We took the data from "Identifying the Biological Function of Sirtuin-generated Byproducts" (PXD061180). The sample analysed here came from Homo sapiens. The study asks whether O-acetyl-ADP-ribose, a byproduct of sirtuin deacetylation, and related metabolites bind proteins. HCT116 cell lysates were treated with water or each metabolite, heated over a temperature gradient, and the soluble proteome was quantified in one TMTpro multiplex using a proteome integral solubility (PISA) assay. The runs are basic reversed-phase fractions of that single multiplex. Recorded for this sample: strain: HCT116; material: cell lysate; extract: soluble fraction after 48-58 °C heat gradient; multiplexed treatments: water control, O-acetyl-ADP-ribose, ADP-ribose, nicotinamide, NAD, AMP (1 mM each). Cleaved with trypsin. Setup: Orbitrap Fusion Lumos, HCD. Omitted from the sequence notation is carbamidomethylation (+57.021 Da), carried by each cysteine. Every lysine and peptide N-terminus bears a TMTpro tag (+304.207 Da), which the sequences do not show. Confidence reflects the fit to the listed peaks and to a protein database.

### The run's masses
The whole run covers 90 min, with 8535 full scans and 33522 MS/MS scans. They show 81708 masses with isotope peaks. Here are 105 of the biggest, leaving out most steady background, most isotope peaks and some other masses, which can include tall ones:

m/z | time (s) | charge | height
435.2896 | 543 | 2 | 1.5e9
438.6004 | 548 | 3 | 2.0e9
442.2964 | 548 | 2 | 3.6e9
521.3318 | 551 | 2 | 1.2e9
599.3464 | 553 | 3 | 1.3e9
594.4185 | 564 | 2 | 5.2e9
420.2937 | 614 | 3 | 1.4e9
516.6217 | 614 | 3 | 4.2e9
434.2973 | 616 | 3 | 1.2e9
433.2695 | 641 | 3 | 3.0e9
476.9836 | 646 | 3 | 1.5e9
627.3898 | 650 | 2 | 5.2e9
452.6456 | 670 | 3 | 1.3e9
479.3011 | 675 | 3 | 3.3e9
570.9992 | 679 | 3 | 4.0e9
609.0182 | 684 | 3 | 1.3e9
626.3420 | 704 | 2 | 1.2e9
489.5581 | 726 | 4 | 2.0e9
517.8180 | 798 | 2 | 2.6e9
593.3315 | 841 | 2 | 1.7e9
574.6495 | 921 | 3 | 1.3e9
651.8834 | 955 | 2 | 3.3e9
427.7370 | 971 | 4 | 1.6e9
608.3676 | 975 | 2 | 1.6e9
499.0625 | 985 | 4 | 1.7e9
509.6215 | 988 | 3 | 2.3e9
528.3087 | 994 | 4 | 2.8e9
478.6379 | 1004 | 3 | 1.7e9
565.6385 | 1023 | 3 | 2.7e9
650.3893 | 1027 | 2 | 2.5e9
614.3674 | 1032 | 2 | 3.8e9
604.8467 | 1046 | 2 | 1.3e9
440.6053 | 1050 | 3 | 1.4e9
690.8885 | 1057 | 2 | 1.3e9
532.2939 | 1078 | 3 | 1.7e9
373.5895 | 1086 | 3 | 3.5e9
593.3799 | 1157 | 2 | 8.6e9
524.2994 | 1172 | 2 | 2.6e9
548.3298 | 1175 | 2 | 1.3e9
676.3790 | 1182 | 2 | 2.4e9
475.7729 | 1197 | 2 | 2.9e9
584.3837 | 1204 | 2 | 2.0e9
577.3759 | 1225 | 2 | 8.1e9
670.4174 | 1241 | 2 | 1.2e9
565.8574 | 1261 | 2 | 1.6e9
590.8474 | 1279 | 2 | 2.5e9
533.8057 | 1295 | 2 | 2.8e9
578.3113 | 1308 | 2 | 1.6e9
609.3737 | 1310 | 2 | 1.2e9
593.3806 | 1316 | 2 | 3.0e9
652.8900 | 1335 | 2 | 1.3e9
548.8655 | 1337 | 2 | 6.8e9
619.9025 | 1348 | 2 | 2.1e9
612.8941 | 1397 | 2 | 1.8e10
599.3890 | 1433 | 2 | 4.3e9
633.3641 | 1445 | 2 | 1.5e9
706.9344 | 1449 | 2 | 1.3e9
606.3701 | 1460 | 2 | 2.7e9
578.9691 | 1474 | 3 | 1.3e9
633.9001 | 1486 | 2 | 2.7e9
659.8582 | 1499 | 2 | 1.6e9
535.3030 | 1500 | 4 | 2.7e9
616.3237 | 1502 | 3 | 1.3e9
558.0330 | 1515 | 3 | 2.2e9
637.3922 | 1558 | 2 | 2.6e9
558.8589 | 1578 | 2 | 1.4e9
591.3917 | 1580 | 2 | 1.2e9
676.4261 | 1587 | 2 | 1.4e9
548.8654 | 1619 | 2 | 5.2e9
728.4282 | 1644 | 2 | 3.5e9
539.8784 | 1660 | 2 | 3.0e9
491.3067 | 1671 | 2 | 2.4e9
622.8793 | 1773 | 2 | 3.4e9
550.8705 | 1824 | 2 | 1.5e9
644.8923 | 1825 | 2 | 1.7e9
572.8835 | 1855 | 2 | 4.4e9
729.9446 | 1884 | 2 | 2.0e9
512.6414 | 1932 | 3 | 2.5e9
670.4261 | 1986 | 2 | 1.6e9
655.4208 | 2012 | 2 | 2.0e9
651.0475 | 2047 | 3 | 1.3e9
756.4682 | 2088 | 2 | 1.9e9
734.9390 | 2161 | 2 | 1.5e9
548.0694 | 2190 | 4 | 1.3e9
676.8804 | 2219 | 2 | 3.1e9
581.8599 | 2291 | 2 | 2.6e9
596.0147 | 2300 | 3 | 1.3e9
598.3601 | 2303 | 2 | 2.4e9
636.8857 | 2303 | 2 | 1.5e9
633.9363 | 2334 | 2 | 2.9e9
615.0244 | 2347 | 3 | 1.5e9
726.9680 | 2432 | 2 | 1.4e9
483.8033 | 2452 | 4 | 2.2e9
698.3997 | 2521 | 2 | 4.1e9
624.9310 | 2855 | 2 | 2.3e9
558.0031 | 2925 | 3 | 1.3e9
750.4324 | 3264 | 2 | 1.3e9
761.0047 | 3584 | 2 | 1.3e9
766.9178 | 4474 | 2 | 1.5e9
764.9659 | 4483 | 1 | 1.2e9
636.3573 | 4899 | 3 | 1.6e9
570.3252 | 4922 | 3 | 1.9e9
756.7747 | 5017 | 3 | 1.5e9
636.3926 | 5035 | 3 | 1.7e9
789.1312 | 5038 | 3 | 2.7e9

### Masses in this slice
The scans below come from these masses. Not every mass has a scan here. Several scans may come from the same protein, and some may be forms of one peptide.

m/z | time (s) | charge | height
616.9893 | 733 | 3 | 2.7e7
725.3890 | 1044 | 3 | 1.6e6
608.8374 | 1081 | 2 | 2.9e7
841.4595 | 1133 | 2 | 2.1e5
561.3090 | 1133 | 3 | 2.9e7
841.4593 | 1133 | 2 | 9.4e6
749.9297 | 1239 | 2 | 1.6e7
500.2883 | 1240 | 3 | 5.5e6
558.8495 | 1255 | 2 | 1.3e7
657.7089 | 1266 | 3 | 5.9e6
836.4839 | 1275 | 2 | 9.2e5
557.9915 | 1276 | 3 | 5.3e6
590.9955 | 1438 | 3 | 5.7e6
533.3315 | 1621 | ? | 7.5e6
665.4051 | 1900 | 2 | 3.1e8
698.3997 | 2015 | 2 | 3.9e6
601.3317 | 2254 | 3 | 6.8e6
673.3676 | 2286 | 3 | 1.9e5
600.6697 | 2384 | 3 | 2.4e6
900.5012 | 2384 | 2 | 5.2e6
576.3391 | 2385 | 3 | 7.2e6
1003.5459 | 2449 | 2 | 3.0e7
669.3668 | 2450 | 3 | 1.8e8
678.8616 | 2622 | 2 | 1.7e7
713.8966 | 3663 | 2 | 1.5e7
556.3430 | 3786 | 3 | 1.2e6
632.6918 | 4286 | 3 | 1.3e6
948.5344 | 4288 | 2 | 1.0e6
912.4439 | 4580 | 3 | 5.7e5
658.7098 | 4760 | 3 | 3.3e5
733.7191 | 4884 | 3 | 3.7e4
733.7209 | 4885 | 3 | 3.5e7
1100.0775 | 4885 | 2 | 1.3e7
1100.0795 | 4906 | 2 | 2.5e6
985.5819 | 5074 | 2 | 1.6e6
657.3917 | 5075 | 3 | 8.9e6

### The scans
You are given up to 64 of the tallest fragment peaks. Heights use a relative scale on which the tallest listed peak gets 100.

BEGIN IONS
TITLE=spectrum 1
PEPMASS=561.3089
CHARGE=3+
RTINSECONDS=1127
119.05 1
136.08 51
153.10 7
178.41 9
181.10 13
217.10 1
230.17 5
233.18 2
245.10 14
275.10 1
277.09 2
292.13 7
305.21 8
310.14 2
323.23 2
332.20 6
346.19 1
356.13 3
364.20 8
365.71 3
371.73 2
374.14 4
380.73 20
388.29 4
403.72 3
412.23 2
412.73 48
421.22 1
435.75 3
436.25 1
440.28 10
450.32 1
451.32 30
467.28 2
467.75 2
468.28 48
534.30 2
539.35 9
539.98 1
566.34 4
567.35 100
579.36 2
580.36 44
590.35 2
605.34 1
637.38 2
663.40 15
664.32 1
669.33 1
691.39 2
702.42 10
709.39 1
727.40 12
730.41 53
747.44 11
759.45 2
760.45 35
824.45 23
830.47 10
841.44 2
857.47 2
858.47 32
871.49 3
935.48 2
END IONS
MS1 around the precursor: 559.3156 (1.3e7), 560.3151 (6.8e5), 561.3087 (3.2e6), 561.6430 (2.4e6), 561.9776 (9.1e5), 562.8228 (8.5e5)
Assignments: 451.32: y1 | 580.36: y2 | 727.40: y3 | 364.20: y3 2+ | 824.45: y4 | 412.73: y4 2+ | 468.28: b1 | 567.35: b2 | 730.41: b3 | 858.47: b4 | 663.40: y3-CH4SO | 709.39: y3-H2O | 332.20: y3-CH4SO 2+ | 760.45: y4-CH4SO | 380.73: y4-CH4SO 2+ | 403.72: y4-H2O 2+ | 935.48: y5-NH3 | 467.75: y5-H2O 2+ | 841.44: b4-NH3 | 440.28: a1 | 539.35: a2 | 702.42: a3 | 830.47: a4 | 539.98: prec-CH4SO 3+ | 217.10: internal PM(+15.99)-CO | 245.10: internal PM(+15.99) | 277.09: internal M(+15.99)E | 292.13: internal YQ | 356.13: internal PM(+15.99)E-H2O | 374.14: internal PM(+15.99)E | 136.08: immonium Y | 305.21: cleaved tag
Candidate sequences:
* YVYQPM(+15.99)EK (confidence 99%)
From: Coatomer subunit delta (ARCN1, P48444)

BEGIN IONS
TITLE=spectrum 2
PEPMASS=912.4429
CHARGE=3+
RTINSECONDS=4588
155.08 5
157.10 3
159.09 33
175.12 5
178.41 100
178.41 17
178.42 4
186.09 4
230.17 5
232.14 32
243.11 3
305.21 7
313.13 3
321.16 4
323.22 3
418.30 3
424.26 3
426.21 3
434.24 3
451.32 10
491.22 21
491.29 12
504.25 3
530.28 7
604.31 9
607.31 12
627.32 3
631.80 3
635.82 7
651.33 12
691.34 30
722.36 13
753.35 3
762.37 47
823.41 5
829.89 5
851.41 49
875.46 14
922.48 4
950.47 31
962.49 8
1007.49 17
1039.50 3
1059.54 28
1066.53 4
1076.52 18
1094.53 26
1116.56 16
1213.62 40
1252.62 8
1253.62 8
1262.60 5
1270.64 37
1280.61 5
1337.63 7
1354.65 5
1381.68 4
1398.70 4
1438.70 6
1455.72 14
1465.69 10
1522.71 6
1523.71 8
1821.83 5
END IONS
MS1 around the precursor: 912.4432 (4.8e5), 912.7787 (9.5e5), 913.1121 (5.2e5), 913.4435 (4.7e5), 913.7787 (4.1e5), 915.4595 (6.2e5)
Assignments: 175.12: y1 | 232.14: y2 | 491.22: y5 | 604.31: y6 | 691.34: y7 | 762.37: y8 | 875.46: y9 | 962.49: y10 | 1059.54: y11 | 530.28: y11 2+ | 1116.56: y12 | 1213.62: y13 | 607.31: y13 2+ | 1270.64: y14 | 635.82: y14 2+ | 1398.70: y15 | 1455.72: y16 | 491.29: b1 | 651.33: b2 | 722.36: b3 | 851.41: b4 | 950.47: b5 | 1007.49: b6 | 1094.53: b7 | 1280.61: b8 | 1337.63: b9 | 1465.69: b10 | 1522.71: b11 | 1252.62: y14-H2O | 1253.62: y14-NH3 | 1381.68: y15-NH3 | 1438.70: y16-NH3 | 1076.52: b7-H2O | 1262.60: b8-H2O | 823.41: a4 | 922.48: a5 | 1066.53: a7 | 155.08: internal GP | 157.10: internal VG | 186.09: internal GQ | 243.11: internal GQG | 159.09: immonium W | 305.21: cleaved tag | 1523.71: b11 isotope
Candidate sequences:
* WCAEVGSWGQGPGPSIASLGSDGR (confidence 99%)
From: Integrator complex assembly factor WDR73 (WDR73, Q6P4I2)

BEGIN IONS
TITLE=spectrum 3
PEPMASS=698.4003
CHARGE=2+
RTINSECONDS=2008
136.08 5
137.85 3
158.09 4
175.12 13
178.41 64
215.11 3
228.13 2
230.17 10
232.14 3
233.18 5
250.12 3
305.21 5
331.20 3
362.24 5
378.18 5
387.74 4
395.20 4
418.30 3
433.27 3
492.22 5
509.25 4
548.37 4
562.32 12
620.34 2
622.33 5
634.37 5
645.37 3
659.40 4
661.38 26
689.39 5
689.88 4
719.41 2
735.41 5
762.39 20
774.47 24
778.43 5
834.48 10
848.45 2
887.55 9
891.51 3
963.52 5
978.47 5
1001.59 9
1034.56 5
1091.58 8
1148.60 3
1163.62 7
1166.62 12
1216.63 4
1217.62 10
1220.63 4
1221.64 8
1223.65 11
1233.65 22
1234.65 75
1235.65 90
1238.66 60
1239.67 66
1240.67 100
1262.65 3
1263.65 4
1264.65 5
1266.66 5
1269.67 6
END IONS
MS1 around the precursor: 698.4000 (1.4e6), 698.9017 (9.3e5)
Assignments: 175.12: y1 | 232.14: y2 | 395.20: y3 | 509.25: y4 | 622.33: y5 | 735.41: y6 | 834.48: y7 | 963.52: y8 | 1034.56: y9 | 362.24: b1 | 433.27: b2 | 562.32: b3 | 661.38: b4 | 774.47: b5 | 887.55: b6 | 1001.59: b7 | 158.09: y1-NH3 | 215.11: y2-NH3 | 378.18: y3-NH3 | 492.22: y4-NH3 | 689.39: prec-H2O 2+ | 689.88: prec-NH3 2+ | 136.08: immonium Y | 305.21: cleaved tag
Candidate sequences:
* GAEVILNYGR (confidence 99%)
From: Protein YAE1 homolog (YAE1, Q9NRH1)

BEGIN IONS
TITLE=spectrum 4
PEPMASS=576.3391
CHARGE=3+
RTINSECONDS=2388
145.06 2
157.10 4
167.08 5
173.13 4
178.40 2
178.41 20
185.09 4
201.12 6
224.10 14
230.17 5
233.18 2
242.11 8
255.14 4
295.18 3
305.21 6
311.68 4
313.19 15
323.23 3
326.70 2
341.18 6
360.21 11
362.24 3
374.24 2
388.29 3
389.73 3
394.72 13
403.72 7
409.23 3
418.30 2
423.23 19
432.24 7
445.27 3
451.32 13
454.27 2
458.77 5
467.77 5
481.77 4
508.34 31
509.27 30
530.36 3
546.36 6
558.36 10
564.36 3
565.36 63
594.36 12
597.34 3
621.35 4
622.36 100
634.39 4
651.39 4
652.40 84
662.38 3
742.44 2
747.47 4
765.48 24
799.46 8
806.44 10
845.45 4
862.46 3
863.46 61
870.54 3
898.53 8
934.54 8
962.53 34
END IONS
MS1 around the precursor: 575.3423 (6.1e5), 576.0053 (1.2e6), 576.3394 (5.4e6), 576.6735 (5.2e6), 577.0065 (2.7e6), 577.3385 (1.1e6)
Assignments: 451.32: y1 | 508.34: y2 | 565.36: y3 | 652.40: y4 | 326.70: y4 2+ | 765.48: y5 | 362.24: b1 | 509.27: b2 | 622.36: b3 | 806.44: b5 | 863.46: b6 | 962.53: b7 | 634.39: y4-H2O | 747.47: y5-H2O | 374.24: y5-H2O 2+ | 445.27: b2-CH4SO | 558.36: b3-CH4SO | 742.44: b5-CH4SO | 799.46: b6-CH4SO | 845.45: b6-H2O | 898.53: b7-CH4SO | 594.36: a3 | 934.54: a7 | 145.06: internal SG | 157.10: internal GV | 167.08: internal PS-H2O | 173.13: internal LS-CO | 185.09: internal PS | 201.12: internal LS | 224.10: internal PSG-H2O | 242.11: internal PSG | 341.18: internal PSGV | 454.27: internal PSGVL | 305.21: cleaved tag
Candidate sequences:
* GM(+15.99)LPSGVLSGGK (confidence 99%)
From: Protein phosphatase 3 catalytic subunit alpha (PPP3CA, Q08209)

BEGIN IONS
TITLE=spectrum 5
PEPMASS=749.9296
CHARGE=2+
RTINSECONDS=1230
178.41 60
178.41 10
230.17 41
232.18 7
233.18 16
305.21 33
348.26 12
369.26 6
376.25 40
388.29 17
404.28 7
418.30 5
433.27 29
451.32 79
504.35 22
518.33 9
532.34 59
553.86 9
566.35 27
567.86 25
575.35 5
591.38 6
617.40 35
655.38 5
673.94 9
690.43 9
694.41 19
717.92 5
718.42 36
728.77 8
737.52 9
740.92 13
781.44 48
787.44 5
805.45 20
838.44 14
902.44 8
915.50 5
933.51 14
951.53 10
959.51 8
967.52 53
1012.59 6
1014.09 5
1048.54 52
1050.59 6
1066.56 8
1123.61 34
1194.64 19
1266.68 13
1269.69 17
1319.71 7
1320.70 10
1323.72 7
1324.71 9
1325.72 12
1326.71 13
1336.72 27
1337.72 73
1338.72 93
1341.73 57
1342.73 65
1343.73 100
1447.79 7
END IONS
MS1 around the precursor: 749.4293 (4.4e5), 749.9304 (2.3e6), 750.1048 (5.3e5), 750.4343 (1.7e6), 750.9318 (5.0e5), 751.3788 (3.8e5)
Assignments: 451.32: y1 | 566.35: y2 | 694.41: y3 | 781.44: y4 | 967.52: y5 | 1123.61: y7 | 376.25: b1 | 433.27: b2 | 532.34: b3 | 718.42: b4 | 805.45: b5 | 933.51: b6 | 1048.54: b7 | 787.44: b5-H2O | 915.50: b6-H2O | 348.26: a1 | 504.35: a3 | 690.43: a4 | 740.92: prec-H2O 2+ | 305.21: cleaved tag
Candidate sequences:
* AGVWSQDK (confidence 99%)
From: YTH domain-containing family protein 2 (YTHDF2, Q9Y5A9) (or a close relative)

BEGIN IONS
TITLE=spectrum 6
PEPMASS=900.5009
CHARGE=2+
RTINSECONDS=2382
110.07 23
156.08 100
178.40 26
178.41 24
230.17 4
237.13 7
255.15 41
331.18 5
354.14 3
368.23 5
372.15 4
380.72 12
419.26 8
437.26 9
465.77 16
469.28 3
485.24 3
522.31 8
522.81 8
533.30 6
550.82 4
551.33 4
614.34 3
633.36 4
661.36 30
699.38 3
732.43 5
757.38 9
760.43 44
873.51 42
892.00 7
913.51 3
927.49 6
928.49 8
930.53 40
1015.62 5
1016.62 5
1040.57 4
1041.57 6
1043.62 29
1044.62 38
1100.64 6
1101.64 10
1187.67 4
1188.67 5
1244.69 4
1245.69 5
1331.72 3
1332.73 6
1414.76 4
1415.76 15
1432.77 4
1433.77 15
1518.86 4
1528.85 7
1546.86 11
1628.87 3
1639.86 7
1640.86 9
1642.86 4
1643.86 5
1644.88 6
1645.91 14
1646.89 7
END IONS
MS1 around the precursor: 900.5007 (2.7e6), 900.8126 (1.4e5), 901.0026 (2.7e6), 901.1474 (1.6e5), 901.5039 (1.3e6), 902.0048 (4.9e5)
Assignments: 156.08: y1 | 255.15: y2 | 368.23: y3 | 469.28: y4 | 757.38: y8 | 927.49: y10 | 1040.57: y11 | 419.26: b1 | 533.30: b2 | 661.36: b3 | 760.43: b4 | 873.51: b5 | 930.53: b6 | 1043.62: b7 | 1100.64: b8 | 1187.67: b9 | 1244.69: b10 | 1331.72: b11 | 1432.77: b12 | 237.13: y2-H2O | 913.51: b6-NH3 | 1414.76: b12-H2O | 633.36: a3 | 732.43: a4 | 1015.62: a7 | 110.07: immonium H | 1016.62: a7 isotope | 1044.62: b7 isotope | 1188.67: b9 isotope | 1245.69: b10 isotope
Candidate sequences:
* NNQVLGIGSGSTIVH (confidence 99%)
From: Ribose-5-phosphate isomerase (RPIA, P49247)

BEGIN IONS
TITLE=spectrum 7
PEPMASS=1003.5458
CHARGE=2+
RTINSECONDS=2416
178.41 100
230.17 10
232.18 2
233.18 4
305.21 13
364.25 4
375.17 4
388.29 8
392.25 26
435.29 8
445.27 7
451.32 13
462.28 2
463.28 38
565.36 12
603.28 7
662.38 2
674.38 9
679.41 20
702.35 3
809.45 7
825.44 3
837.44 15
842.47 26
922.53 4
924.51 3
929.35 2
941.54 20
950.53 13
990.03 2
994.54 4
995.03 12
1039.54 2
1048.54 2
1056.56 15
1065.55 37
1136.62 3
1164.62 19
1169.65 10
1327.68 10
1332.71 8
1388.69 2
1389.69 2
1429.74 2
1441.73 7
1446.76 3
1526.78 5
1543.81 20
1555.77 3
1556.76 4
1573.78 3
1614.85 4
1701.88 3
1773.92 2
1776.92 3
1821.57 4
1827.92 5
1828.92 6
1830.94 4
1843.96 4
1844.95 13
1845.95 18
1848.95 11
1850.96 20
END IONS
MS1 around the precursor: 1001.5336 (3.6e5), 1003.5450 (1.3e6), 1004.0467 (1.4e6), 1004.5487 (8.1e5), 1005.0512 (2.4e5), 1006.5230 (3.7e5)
Assignments: 451.32: y1 | 565.36: y2 | 679.41: y3 | 842.47: y4 | 941.54: y5 | 1056.56: y6 | 1169.65: y7 | 1332.71: y8 | 1446.76: y9 | 1543.81: y10 | 1614.85: y11 | 392.25: b1 | 463.28: b2 | 674.38: b4 | 837.44: b5 | 950.53: b6 | 1065.55: b7 | 1164.62: b8 | 1327.68: b9 | 1441.73: b10 | 1555.77: b11 | 662.38: y3-NH3 | 825.44: y4-NH3 | 924.51: y5-NH3 | 1039.54: y6-NH3 | 1429.74: y9-NH3 | 1526.78: y10-NH3 | 445.27: b2-H2O | 1048.54: b7-NH3 | 364.25: a1 | 435.29: a2 | 809.45: a5 | 922.53: a6 | 1136.62: a8 | 994.54: prec-H2O 2+ | 995.03: prec-NH3 2+ | 375.17: internal PNY | 603.28: internal PNYLD | 702.35: internal PNYLDV | 305.21: cleaved tag
Candidate sequences:
* SAPNYLDVYNNK (confidence 99%)
From: Protein phosphatase 3 catalytic subunit alpha (PPP3CA, Q08209) (or a close relative)

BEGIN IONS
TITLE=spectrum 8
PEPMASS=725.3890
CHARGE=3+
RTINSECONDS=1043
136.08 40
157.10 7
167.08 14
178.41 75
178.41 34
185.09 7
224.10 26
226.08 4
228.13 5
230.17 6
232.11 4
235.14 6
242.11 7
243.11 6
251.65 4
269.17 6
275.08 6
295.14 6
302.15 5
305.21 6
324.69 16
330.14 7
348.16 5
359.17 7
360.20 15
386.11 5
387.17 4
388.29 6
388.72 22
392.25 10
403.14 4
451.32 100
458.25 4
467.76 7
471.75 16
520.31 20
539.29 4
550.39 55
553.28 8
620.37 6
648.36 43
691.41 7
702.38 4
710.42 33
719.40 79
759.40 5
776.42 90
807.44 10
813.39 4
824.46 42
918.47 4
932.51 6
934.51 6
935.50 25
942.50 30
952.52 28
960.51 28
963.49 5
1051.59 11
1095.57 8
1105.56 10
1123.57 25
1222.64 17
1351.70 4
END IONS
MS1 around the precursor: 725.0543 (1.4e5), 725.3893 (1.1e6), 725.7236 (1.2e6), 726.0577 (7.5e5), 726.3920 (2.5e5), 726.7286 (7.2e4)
Assignments: 451.32: y1 | 550.39: y2 | 710.42: y3 | 824.46: y4 | 952.52: y5 | 1051.59: y6 | 392.25: b1 | 520.31: b2 | 648.36: b3 | 719.40: b4 | 776.42: b5 | 960.51: b7 | 1123.57: b8 | 1222.64: b9 | 807.44: y4-NH3 | 935.50: y5-NH3 | 702.38: b4-NH3 | 759.40: b5-NH3 | 942.50: b7-H2O | 1105.56: b8-H2O | 620.37: a3 | 691.41: a4 | 932.51: a7 | 1095.57: a8 | 157.10: internal PS-CO | 167.08: internal PS-H2O | 185.09: internal PS | 224.10: internal GPS-H2O | 228.13: internal VQ | 242.11: internal GPS | 243.11: internal QN | 275.08: internal NC | 330.14: internal PSY-H2O | 348.16: internal PSY | 403.14: internal QNC | 136.08: immonium Y | 305.21: cleaved tag
Candidate sequences:
* SQQAGPSYVQNCVK (confidence 99%)
From: E3 ubiquitin-protein ligase Arkadia (RNF111, Q6ZNA4)

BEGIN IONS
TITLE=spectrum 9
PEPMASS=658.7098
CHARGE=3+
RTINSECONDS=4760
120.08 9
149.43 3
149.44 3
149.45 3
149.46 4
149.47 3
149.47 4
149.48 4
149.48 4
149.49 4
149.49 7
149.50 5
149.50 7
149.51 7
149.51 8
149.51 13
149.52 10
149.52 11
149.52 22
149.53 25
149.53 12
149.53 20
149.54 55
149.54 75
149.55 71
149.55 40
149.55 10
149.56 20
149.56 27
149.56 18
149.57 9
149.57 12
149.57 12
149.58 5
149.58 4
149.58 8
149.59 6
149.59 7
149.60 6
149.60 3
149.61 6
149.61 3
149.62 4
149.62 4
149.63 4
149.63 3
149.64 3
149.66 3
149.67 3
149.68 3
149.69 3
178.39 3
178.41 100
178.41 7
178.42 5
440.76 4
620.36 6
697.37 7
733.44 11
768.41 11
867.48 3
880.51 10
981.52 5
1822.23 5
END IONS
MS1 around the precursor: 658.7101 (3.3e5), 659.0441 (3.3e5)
Assignments: 697.37: y6 | 768.41: y7 | 867.48: y8 | 981.52: y9 | 620.36: b3 | 733.44: b4 | 880.51: b5 | 120.08: immonium F
Candidate sequences:
* VESIFLNVAAVNTHR (confidence 90%)
From: 6-phosphofructo-2-kinase/fructose-2,6-bisphosphatase 4 (PFKFB4, Q16877)

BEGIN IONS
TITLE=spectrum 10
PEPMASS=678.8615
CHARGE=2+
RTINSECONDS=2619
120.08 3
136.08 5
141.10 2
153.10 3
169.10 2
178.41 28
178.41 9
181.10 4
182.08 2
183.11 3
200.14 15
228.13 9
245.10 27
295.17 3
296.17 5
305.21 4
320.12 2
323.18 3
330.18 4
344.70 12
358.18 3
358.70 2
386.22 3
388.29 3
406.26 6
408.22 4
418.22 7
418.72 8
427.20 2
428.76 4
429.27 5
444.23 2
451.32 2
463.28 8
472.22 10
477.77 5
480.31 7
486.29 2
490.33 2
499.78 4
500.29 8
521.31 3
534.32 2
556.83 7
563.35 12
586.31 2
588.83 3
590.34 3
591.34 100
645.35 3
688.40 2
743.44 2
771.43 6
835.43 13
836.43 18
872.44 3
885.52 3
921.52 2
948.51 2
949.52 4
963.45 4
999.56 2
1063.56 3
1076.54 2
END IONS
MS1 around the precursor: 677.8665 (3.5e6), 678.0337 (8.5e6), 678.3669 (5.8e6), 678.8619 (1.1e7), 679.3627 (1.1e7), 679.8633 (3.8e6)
Assignments: 182.08: y1 | 295.17: y2 | 406.26: b1 | 463.28: b2 | 591.34: b3 | 688.40: b4 | 835.43: b5 | 948.51: b6 | 771.43: b5-CH4SO | 563.35: a3 | 358.18: internal PM(+15.99)I | 472.22: internal PM(+15.99)IN | 136.08: immonium Y | 305.21: cleaved tag
Candidate sequences:
* TGQPM(+15.99)INLY (confidence 99%)
From: RNA-binding protein FUS (FUS, P35637)

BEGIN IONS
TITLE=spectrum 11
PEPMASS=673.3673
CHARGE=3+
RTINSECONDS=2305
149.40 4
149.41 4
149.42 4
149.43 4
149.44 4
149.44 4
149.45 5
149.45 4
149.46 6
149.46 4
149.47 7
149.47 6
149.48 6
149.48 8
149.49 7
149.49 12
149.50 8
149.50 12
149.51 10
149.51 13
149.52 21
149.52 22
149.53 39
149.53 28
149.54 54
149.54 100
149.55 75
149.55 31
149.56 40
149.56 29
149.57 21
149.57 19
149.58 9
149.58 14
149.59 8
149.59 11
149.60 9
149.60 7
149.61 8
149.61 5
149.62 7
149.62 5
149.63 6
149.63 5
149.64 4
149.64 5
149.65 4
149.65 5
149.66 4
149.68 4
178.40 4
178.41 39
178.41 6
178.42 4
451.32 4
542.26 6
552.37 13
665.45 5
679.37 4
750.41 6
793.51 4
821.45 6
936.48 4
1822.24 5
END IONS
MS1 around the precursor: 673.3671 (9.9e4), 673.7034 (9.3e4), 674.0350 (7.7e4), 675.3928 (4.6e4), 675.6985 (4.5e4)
Assignments: 451.32: y1 | 552.37: y2 | 665.45: y3 | 793.51: y4 | 679.37: b3 | 750.41: b4 | 821.45: b5 | 936.48: b6
Candidate sequences:
* SWTAADM(+15.99)AAQITK (confidence 90%)
From: HLA class I histocompatibility antigen, A alpha chain (HLA-A, P04439) (or a close relative)

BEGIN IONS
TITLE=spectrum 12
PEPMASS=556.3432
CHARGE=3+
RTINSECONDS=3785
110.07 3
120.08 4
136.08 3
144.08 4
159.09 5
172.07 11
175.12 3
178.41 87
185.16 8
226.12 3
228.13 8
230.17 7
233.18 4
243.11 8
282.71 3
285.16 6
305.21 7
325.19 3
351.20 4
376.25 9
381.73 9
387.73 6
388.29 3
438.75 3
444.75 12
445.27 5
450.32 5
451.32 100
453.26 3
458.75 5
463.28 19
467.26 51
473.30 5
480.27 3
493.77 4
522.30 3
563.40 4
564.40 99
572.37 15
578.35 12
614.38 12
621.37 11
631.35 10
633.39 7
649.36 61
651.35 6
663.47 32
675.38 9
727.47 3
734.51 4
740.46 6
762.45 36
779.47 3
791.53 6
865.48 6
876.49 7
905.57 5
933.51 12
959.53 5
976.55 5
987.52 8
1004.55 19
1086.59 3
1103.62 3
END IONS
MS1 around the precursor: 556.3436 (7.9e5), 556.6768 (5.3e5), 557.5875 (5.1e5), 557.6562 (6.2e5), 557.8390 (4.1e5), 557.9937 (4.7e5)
Assignments: 451.32: y1 | 564.40: y2 | 282.71: y2 2+ | 663.47: y3 | 734.51: y4 | 791.53: y5 | 905.57: y6 | 376.25: b1 | 463.28: b2 | 649.36: b3 | 762.45: b4 | 876.49: b5 | 933.51: b6 | 1004.55: b7 | 1103.62: b8 | 445.27: b2-H2O | 631.35: b3-H2O | 987.52: b7-NH3 | 1086.59: b8-NH3 | 621.37: a3 | 976.55: a7 | 144.08: internal NG-CO | 172.07: internal NG | 228.13: internal IN | 243.11: internal NGA | 285.16: internal ING | 159.09: immonium W | 305.21: cleaved tag
Candidate sequences:
* ASWINGAVIK (confidence 99%)
From: 2,4-dienoyl-CoA reductase [(3E)-enoyl-CoA-producing], mitochondrial (DECR1, Q16698)

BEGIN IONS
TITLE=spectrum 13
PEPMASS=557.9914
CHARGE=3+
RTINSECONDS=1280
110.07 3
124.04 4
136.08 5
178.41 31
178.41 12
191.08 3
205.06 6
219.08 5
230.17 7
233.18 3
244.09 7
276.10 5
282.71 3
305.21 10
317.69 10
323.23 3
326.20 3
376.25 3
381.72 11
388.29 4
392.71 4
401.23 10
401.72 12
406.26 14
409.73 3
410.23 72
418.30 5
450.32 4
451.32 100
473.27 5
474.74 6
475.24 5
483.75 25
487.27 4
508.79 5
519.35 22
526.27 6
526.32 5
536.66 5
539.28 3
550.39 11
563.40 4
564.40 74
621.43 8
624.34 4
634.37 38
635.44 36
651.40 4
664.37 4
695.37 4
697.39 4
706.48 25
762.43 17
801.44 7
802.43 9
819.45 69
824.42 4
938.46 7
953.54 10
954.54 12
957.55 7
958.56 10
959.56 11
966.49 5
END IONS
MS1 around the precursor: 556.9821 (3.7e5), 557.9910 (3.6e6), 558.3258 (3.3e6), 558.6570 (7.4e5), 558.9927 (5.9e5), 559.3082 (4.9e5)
Assignments: 451.32: y1 | 564.40: y2 | 282.71: y2 2+ | 635.44: y3 | 706.48: y4 | 406.26: b1 | 519.35: b2 | 634.37: b3 | 762.43: b4 | 819.45: b5 | 966.49: b6 | 801.44: b5-H2O | 802.43: b5-NH3 | 536.66: prec-CH4SO 3+ | 191.08: internal M(+15.99)A-CO | 205.06: internal GM(+15.99) | 219.08: internal M(+15.99)A | 244.09: internal DQ | 276.10: internal GM(+15.99)A | 305.21: cleaved tag
Candidate sequences:
* TIDQGM(+15.99)AALK (confidence 99%)
From: YTH domain-containing family protein 2 (YTHDF2, Q9Y5A9)

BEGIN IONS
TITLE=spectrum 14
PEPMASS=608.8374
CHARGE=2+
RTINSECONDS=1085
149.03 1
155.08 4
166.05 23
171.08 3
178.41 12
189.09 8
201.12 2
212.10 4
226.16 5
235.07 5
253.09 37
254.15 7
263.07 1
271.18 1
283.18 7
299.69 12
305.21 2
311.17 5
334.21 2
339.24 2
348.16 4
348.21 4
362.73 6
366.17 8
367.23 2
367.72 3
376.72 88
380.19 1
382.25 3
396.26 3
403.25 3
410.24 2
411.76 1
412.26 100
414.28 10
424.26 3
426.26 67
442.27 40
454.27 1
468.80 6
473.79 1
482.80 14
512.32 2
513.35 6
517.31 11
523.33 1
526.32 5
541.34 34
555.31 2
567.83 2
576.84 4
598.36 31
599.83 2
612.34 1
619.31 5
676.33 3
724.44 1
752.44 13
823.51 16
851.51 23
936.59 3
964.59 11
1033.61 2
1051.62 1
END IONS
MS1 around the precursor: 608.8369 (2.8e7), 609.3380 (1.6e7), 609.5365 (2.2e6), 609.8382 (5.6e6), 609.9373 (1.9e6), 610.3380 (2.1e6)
Assignments: 166.05: y1 | 253.09: y2 | 366.17: y3 | 619.31: y6 | 676.33: y7 | 442.27: b1 | 541.34: b2 | 598.36: b3 | 348.21: b4 2+ | 752.44: b5 | 376.72: b5 2+ | 851.51: b6 | 426.26: b6 2+ | 964.59: b7 | 482.80: b7 2+ | 1051.62: b8 | 526.32: b8 2+ | 189.09: y2-CH4SO | 235.07: y2-H2O | 348.16: y3-H2O | 555.31: y6-CH4SO | 612.34: y7-CH4SO | 367.72: b5-H2O 2+ | 473.79: b7-H2O 2+ | 1033.61: b8-H2O | 517.31: b8-H2O 2+ | 414.28: a1 | 513.35: a2 | 724.44: a5 | 823.51: a6 | 936.59: a7 | 576.84: prec-CH4SO 2+ | 599.83: prec-H2O 2+ | 155.08: internal GP | 201.12: internal LS | 212.10: internal GPG | 254.15: internal VGP | 311.17: internal VGPG | 367.23: internal PGVL | 454.27: internal PGVLS | 305.21: cleaved tag
Candidate sequences:
* HVGPGVLSM(+15.99) (confidence 99%)
From: Peptidyl-prolyl cis-trans isomerase F, mitochondrial (PPIF, P30405)

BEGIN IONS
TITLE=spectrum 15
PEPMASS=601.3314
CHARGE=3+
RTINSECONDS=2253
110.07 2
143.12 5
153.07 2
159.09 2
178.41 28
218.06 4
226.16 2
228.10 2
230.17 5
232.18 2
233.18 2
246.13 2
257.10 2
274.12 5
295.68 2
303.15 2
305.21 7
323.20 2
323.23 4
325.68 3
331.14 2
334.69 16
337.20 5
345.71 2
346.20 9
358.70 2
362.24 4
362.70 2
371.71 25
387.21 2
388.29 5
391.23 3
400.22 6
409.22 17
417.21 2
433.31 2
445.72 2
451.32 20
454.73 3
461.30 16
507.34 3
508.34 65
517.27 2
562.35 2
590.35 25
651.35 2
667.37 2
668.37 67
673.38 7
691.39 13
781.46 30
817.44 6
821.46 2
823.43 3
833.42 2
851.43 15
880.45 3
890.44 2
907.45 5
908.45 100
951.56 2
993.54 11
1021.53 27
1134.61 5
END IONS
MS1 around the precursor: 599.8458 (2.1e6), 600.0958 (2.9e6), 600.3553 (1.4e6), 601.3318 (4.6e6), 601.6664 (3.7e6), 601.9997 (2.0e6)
Assignments: 451.32: y1 | 226.16: y1 2+ | 508.34: y2 | 668.37: y3 | 334.69: y3 2+ | 781.46: y4 | 391.23: y4 2+ | 951.56: y6 | 362.24: b1 | 461.30: b2 | 590.35: b3 | 691.39: b4 | 851.43: b5 | 908.45: b6 | 1021.53: b7 | 1134.61: b8 | 651.35: y3-NH3 | 673.38: b4-H2O | 833.42: b5-H2O | 890.44: b6-H2O | 433.31: a2 | 562.35: a3 | 823.43: a5 | 880.45: a6 | 993.54: a7 | 218.06: internal CG | 246.13: internal LC-CO | 274.12: internal LC | 331.14: internal CGI | 387.21: internal ILC | 305.21: cleaved tag
Candidate sequences:
* GVETCGILCGK (confidence 99%)
From: STAM-binding protein (STAMBP, O95630)

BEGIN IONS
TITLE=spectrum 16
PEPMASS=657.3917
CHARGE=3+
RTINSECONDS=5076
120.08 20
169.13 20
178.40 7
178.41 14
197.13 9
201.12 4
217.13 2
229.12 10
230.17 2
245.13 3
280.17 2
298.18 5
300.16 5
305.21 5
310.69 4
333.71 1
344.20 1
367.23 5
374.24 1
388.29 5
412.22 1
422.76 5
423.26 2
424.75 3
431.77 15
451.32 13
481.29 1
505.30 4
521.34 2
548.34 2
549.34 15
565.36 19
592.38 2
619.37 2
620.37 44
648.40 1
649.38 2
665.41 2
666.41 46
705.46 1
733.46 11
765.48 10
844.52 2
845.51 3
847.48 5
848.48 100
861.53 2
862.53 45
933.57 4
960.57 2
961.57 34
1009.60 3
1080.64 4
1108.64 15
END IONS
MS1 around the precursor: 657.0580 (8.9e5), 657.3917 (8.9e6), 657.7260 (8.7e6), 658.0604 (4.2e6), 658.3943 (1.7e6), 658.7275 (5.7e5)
Assignments: 451.32: y1 | 565.36: y2 | 666.41: y3 | 333.71: y3 2+ | 765.48: y4 | 862.53: y5 | 431.77: y5 2+ | 1009.60: y6 | 505.30: y6 2+ | 549.34: b2 | 620.37: b3 | 733.46: b4 | 848.48: b5 | 961.57: b6 | 1108.64: b7 | 548.34: y2-NH3 | 648.40: y3-H2O | 649.38: y3-NH3 | 374.24: y4-H2O 2+ | 844.52: y5-H2O | 845.51: y5-NH3 | 422.76: y5-H2O 2+ | 423.26: y5-NH3 2+ | 521.34: a2 | 592.38: a3 | 705.46: a4 | 933.57: a6 | 1080.64: a7 | 169.13: internal PV-CO | 197.13: internal PV | 201.12: internal VT | 217.13: internal FP-CO | 229.12: internal ID | 245.13: internal FP | 280.17: internal PVT-H2O | 298.18: internal PVT | 300.16: internal AID | 344.20: internal FPV | 412.22: internal PVTN | 120.08: immonium F | 305.21: cleaved tag
Candidate sequences:
* PFAIDIFPVTNK (confidence 99%)
From: Inactive C-alpha-formylglycine-generating enzyme 2 (SUMF2, Q8NBJ7)

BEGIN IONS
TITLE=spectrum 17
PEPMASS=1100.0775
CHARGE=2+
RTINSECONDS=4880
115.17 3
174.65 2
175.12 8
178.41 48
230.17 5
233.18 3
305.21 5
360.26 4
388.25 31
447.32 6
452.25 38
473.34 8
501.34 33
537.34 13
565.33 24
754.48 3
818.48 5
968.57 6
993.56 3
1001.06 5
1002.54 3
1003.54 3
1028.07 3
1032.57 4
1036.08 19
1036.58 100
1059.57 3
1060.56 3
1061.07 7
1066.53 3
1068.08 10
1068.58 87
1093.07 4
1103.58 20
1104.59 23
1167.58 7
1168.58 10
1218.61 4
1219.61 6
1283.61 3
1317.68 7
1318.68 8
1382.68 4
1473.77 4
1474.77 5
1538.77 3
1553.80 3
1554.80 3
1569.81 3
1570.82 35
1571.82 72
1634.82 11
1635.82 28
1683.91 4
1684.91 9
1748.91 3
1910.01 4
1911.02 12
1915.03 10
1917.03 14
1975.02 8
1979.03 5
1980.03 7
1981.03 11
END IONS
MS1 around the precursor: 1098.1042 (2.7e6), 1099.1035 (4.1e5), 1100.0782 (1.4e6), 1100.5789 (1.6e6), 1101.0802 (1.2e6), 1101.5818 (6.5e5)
Assignments: 175.12: y1 | 1066.53: y9 | 1167.58: y10 | 1634.82: y15 | 452.25: b1 | 565.33: b2 | 818.48: b5 | 1032.57: b7 | 1002.54: y9-CH4SO | 1103.58: y10-CH4SO | 1218.61: y11-CH4SO | 1317.68: y12-CH4SO | 1473.77: y14-CH4SO | 1570.82: y15-CH4SO | 1683.91: y16-CH4SO | 501.34: b2-CH4SO | 754.48: b5-CH4SO | 968.57: b7-CH4SO | 537.34: a2 | 1068.08: prec-CH4SO 2+ | 305.21: cleaved tag | 1003.54: y9-CH4SO isotope | 1104.59: y10-CH4SO isotope | 1168.58: y10 isotope | 1219.61: y11-CH4SO isotope | 1318.68: y12-CH4SO isotope | 1474.77: y14-CH4SO isotope
Candidate sequences:
* M(+15.99)IPGVVDTGLFINM(+15.99)AER (confidence 90%)
From: Ribose-5-phosphate isomerase (RPIA, P49247)

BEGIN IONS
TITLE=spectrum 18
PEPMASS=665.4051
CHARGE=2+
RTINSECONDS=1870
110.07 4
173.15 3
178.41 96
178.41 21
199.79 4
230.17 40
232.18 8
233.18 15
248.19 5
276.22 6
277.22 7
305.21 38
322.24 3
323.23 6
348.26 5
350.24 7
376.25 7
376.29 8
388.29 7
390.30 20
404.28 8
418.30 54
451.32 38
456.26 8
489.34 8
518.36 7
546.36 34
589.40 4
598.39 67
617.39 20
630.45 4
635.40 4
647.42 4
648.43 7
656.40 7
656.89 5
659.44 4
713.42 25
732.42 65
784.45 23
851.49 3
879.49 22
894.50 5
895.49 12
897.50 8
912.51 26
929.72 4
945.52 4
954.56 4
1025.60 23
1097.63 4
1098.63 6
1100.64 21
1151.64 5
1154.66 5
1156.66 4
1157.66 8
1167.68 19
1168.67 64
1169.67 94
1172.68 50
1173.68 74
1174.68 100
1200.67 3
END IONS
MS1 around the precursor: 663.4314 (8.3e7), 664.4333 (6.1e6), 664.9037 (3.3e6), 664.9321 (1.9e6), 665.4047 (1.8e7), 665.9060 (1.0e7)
Assignments: 451.32: y1 | 598.39: y2 | 713.42: y3 | 784.45: y4 | 954.56: y6 | 376.25: b1 | 489.34: b2 | 546.36: b3 | 617.39: b4 | 732.42: b5 | 879.49: b6 | 348.26: a1 | 518.36: a3 | 589.40: a4 | 851.49: a6 | 656.40: prec-H2O 2+ | 656.89: prec-NH3 2+ | 305.21: cleaved tag
Candidate sequences:
* ALGADFK (confidence 70%)
* ALGDAFK (confidence 5%)
These differ by one swap of neighbours.

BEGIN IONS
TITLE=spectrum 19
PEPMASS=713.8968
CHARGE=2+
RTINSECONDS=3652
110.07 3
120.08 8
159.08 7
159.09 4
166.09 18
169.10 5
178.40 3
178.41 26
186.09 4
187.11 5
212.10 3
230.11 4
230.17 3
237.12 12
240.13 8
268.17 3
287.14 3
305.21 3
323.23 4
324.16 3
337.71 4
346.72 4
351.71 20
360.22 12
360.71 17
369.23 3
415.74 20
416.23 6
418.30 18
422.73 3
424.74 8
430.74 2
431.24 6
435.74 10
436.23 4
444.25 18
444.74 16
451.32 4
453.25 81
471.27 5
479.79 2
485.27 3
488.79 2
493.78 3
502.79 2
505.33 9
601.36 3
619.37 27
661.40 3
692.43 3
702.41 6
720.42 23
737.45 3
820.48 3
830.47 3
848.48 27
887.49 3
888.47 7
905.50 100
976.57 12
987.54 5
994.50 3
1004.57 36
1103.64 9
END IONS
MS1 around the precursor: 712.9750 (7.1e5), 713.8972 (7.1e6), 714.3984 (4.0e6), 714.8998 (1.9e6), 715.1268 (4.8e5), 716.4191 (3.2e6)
Assignments: 166.09: y1 | 237.12: y2 | 324.16: y3 | 418.30: b1 | 505.33: b2 | 619.37: b3 | 720.42: b4 | 848.48: b5 | 905.50: b6 | 1004.57: b7 | 1103.64: b8 | 601.36: b3-H2O | 702.41: b4-H2O | 830.47: b5-H2O | 887.49: b6-H2O | 888.47: b6-NH3 | 987.54: b7-NH3 | 692.43: a4 | 820.48: a5 | 976.57: a7 | 159.08: internal SA | 169.10: internal VS-H2O | 186.09: internal QG | 187.11: internal VS | 212.10: internal TQ-H2O | 230.11: internal TQ | 287.14: internal TQG | 120.08: immonium F | 305.21: cleaved tag
Candidate sequences:
* LSNTQGVVSAF (confidence 99%)
From: ATP synthase peripheral stalk subunit OSCP, mitochondrial (ATP5PO, P48047)

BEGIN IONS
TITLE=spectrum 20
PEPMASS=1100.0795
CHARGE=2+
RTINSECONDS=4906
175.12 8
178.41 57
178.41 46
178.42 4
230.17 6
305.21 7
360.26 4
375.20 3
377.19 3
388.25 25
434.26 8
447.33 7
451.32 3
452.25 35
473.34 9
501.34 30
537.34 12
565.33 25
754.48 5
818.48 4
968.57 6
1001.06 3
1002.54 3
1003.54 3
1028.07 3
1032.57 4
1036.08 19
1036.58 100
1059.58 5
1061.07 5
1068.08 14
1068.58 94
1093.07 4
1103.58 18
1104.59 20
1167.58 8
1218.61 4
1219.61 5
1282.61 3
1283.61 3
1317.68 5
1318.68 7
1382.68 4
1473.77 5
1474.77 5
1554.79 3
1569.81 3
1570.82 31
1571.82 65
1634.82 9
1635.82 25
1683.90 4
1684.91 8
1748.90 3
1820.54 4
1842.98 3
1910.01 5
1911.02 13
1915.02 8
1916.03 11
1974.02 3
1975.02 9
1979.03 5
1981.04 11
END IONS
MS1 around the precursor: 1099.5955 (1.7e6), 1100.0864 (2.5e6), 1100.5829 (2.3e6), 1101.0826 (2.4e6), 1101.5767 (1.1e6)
Same precursor as scan 17 and at about the same time. The peaks in common include scan 17's b1, b2, b5, b7, y1, y10 and y15.
Assignments: 175.12: y1 | 375.20: y3 | 1167.58: y10 | 1282.61: y11 | 1634.82: y15 | 452.25: b1 | 565.33: b2 | 818.48: b5 | 1032.57: b7 | 1002.54: y9-CH4SO | 1103.58: y10-CH4SO | 1218.61: y11-CH4SO | 1317.68: y12-CH4SO | 1473.77: y14-CH4SO | 1570.82: y15-CH4SO | 1683.90: y16-CH4SO | 501.34: b2-CH4SO | 754.48: b5-CH4SO | 968.57: b7-CH4SO | 537.34: a2 | 1068.08: prec-CH4SO 2+ | 305.21: cleaved tag | 1003.54: y9-CH4SO isotope | 1104.59: y10-CH4SO isotope | 1219.61: y11-CH4SO isotope | 1283.61: y11 isotope | 1318.68: y12-CH4SO isotope | 1474.77: y14-CH4SO isotope | 1684.91: y16-CH4SO isotope
Candidate sequences:
* M(+15.99)IPGVVDTGLFINM(+15.99)AER (confidence 90%)
From: Ribose-5-phosphate isomerase (RPIA, P49247)

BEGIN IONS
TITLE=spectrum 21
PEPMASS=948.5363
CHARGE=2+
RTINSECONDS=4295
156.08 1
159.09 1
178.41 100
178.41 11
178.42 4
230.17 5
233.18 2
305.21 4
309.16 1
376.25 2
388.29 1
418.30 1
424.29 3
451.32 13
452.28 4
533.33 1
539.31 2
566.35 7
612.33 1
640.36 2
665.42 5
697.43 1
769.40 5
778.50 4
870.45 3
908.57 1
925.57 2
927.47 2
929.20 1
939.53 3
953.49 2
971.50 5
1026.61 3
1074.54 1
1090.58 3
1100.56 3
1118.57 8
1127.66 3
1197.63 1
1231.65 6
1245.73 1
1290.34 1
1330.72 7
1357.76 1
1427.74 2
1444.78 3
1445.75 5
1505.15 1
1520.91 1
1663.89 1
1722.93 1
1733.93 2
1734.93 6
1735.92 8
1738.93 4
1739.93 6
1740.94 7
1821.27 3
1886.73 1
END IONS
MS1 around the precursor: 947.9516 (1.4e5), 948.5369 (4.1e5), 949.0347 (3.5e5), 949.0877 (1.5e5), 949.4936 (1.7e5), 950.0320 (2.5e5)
Assignments: 451.32: y1 | 566.35: y2 | 665.42: y3 | 778.50: y4 | 925.57: y5 | 1026.61: y6 | 1127.66: y7 | 1357.76: y9 | 1444.78: y10 | 452.28: b1 | 539.31: b2 | 640.36: b3 | 769.40: b4 | 870.45: b5 | 971.50: b6 | 1118.57: b7 | 1231.65: b8 | 1330.72: b9 | 1445.75: b10 | 953.49: b6-H2O | 1100.56: b7-H2O | 1427.74: b10-H2O | 424.29: a1 | 1090.58: a7 | 939.53: prec-H2O 2+ | 305.21: cleaved tag
Candidate sequences:
* FSTETTFLVDK (confidence 99%)
From: Coatomer subunit delta (ARCN1, P48444)

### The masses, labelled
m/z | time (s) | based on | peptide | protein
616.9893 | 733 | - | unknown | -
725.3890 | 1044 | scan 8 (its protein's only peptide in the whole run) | SQQAGPSYVQNCVK | RNF111 (rests on one peptide)
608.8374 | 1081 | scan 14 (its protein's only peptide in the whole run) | HVGPGVLSM(+15.99) | PPIF (rests on one peptide)
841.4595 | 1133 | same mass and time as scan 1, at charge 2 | YVYQPM(+15.99)EK | ARCN1
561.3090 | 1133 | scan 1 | YVYQPM(+15.99)EK | ARCN1
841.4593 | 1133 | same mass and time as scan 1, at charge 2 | YVYQPM(+15.99)EK | ARCN1
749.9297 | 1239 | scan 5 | AGVWSQDK | YTHDF2 (or a close relative)
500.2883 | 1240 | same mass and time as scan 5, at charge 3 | AGVWSQDK | YTHDF2 (or a close relative)
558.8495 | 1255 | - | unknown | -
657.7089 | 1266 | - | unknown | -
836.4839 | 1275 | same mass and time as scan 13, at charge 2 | TIDQGM(+15.99)AALK | YTHDF2
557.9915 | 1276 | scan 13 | TIDQGM(+15.99)AALK | YTHDF2
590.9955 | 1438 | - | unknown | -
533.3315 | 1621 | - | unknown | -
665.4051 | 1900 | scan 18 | ALGADFK (uncertain) | -
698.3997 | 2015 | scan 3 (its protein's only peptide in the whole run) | GAEVILNYGR | YAE1 (rests on one peptide)
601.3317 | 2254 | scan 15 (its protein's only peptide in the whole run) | GVETCGILCGK | STAMBP (rests on one peptide)
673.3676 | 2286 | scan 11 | SWTAADM(+15.99)AAQITK | HLA-A (or a close relative)
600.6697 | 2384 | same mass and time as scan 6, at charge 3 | NNQVLGIGSGSTIVH | RPIA
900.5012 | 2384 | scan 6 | NNQVLGIGSGSTIVH | RPIA
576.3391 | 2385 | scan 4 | GM(+15.99)LPSGVLSGGK | PPP3CA
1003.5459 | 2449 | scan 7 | SAPNYLDVYNNK | PPP3CA (or a close relative)
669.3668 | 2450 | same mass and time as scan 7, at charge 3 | SAPNYLDVYNNK | PPP3CA (or a close relative)
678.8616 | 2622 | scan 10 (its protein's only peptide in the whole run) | TGQPM(+15.99)INLY | FUS (rests on one peptide)
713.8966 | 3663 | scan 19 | LSNTQGVVSAF | ATP5PO
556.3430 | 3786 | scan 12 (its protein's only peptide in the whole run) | ASWINGAVIK | DECR1 (rests on one peptide)
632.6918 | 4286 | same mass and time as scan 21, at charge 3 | FSTETTFLVDK | ARCN1
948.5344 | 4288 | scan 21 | FSTETTFLVDK | ARCN1
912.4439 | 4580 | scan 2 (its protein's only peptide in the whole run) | WCAEVGSWGQGPGPSIASLGSDGR | WDR73 (rests on one peptide)
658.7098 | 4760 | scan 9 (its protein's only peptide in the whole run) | VESIFLNVAAVNTHR | PFKFB4 (rests on one peptide)
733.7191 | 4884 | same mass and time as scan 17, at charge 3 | M(+15.99)IPGVVDTGLFINM(+15.99)AER | RPIA
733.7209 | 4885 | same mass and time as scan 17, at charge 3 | M(+15.99)IPGVVDTGLFINM(+15.99)AER | RPIA
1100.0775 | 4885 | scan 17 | M(+15.99)IPGVVDTGLFINM(+15.99)AER | RPIA
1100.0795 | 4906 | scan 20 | M(+15.99)IPGVVDTGLFINM(+15.99)AER | RPIA
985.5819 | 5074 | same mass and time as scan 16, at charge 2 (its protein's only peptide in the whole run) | PFAIDIFPVTNK | SUMF2 (rests on one peptide)
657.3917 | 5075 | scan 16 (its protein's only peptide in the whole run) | PFAIDIFPVTNK | SUMF2 (rests on one peptide)

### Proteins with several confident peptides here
- Scans 1 and 21: 2 peptides of Coatomer subunit delta (ARCN1, P48444). These scans cover residues 56-63 and 497-507 of its 511 residues.
- Scans 4 and 7: 2 peptides of Protein phosphatase 3 catalytic subunit alpha (PPP3CA, Q08209). These scans cover residues 307-318 and 430-441 of its 521 residues. 1 of the peptides could also come from a close relative.
- Scans 5 and 13: 2 peptides of YTH domain-containing family protein 2 (YTHDF2, Q9Y5A9). These scans cover residues 184-193 and 483-490 of its 579 residues. 1 of the peptides could also come from a close relative.
- Scans 6, 17 and 20: 2 peptides of Ribose-5-phosphate isomerase (RPIA, P49247). These scans cover residues 96-110 and 277-293 of its 311 residues.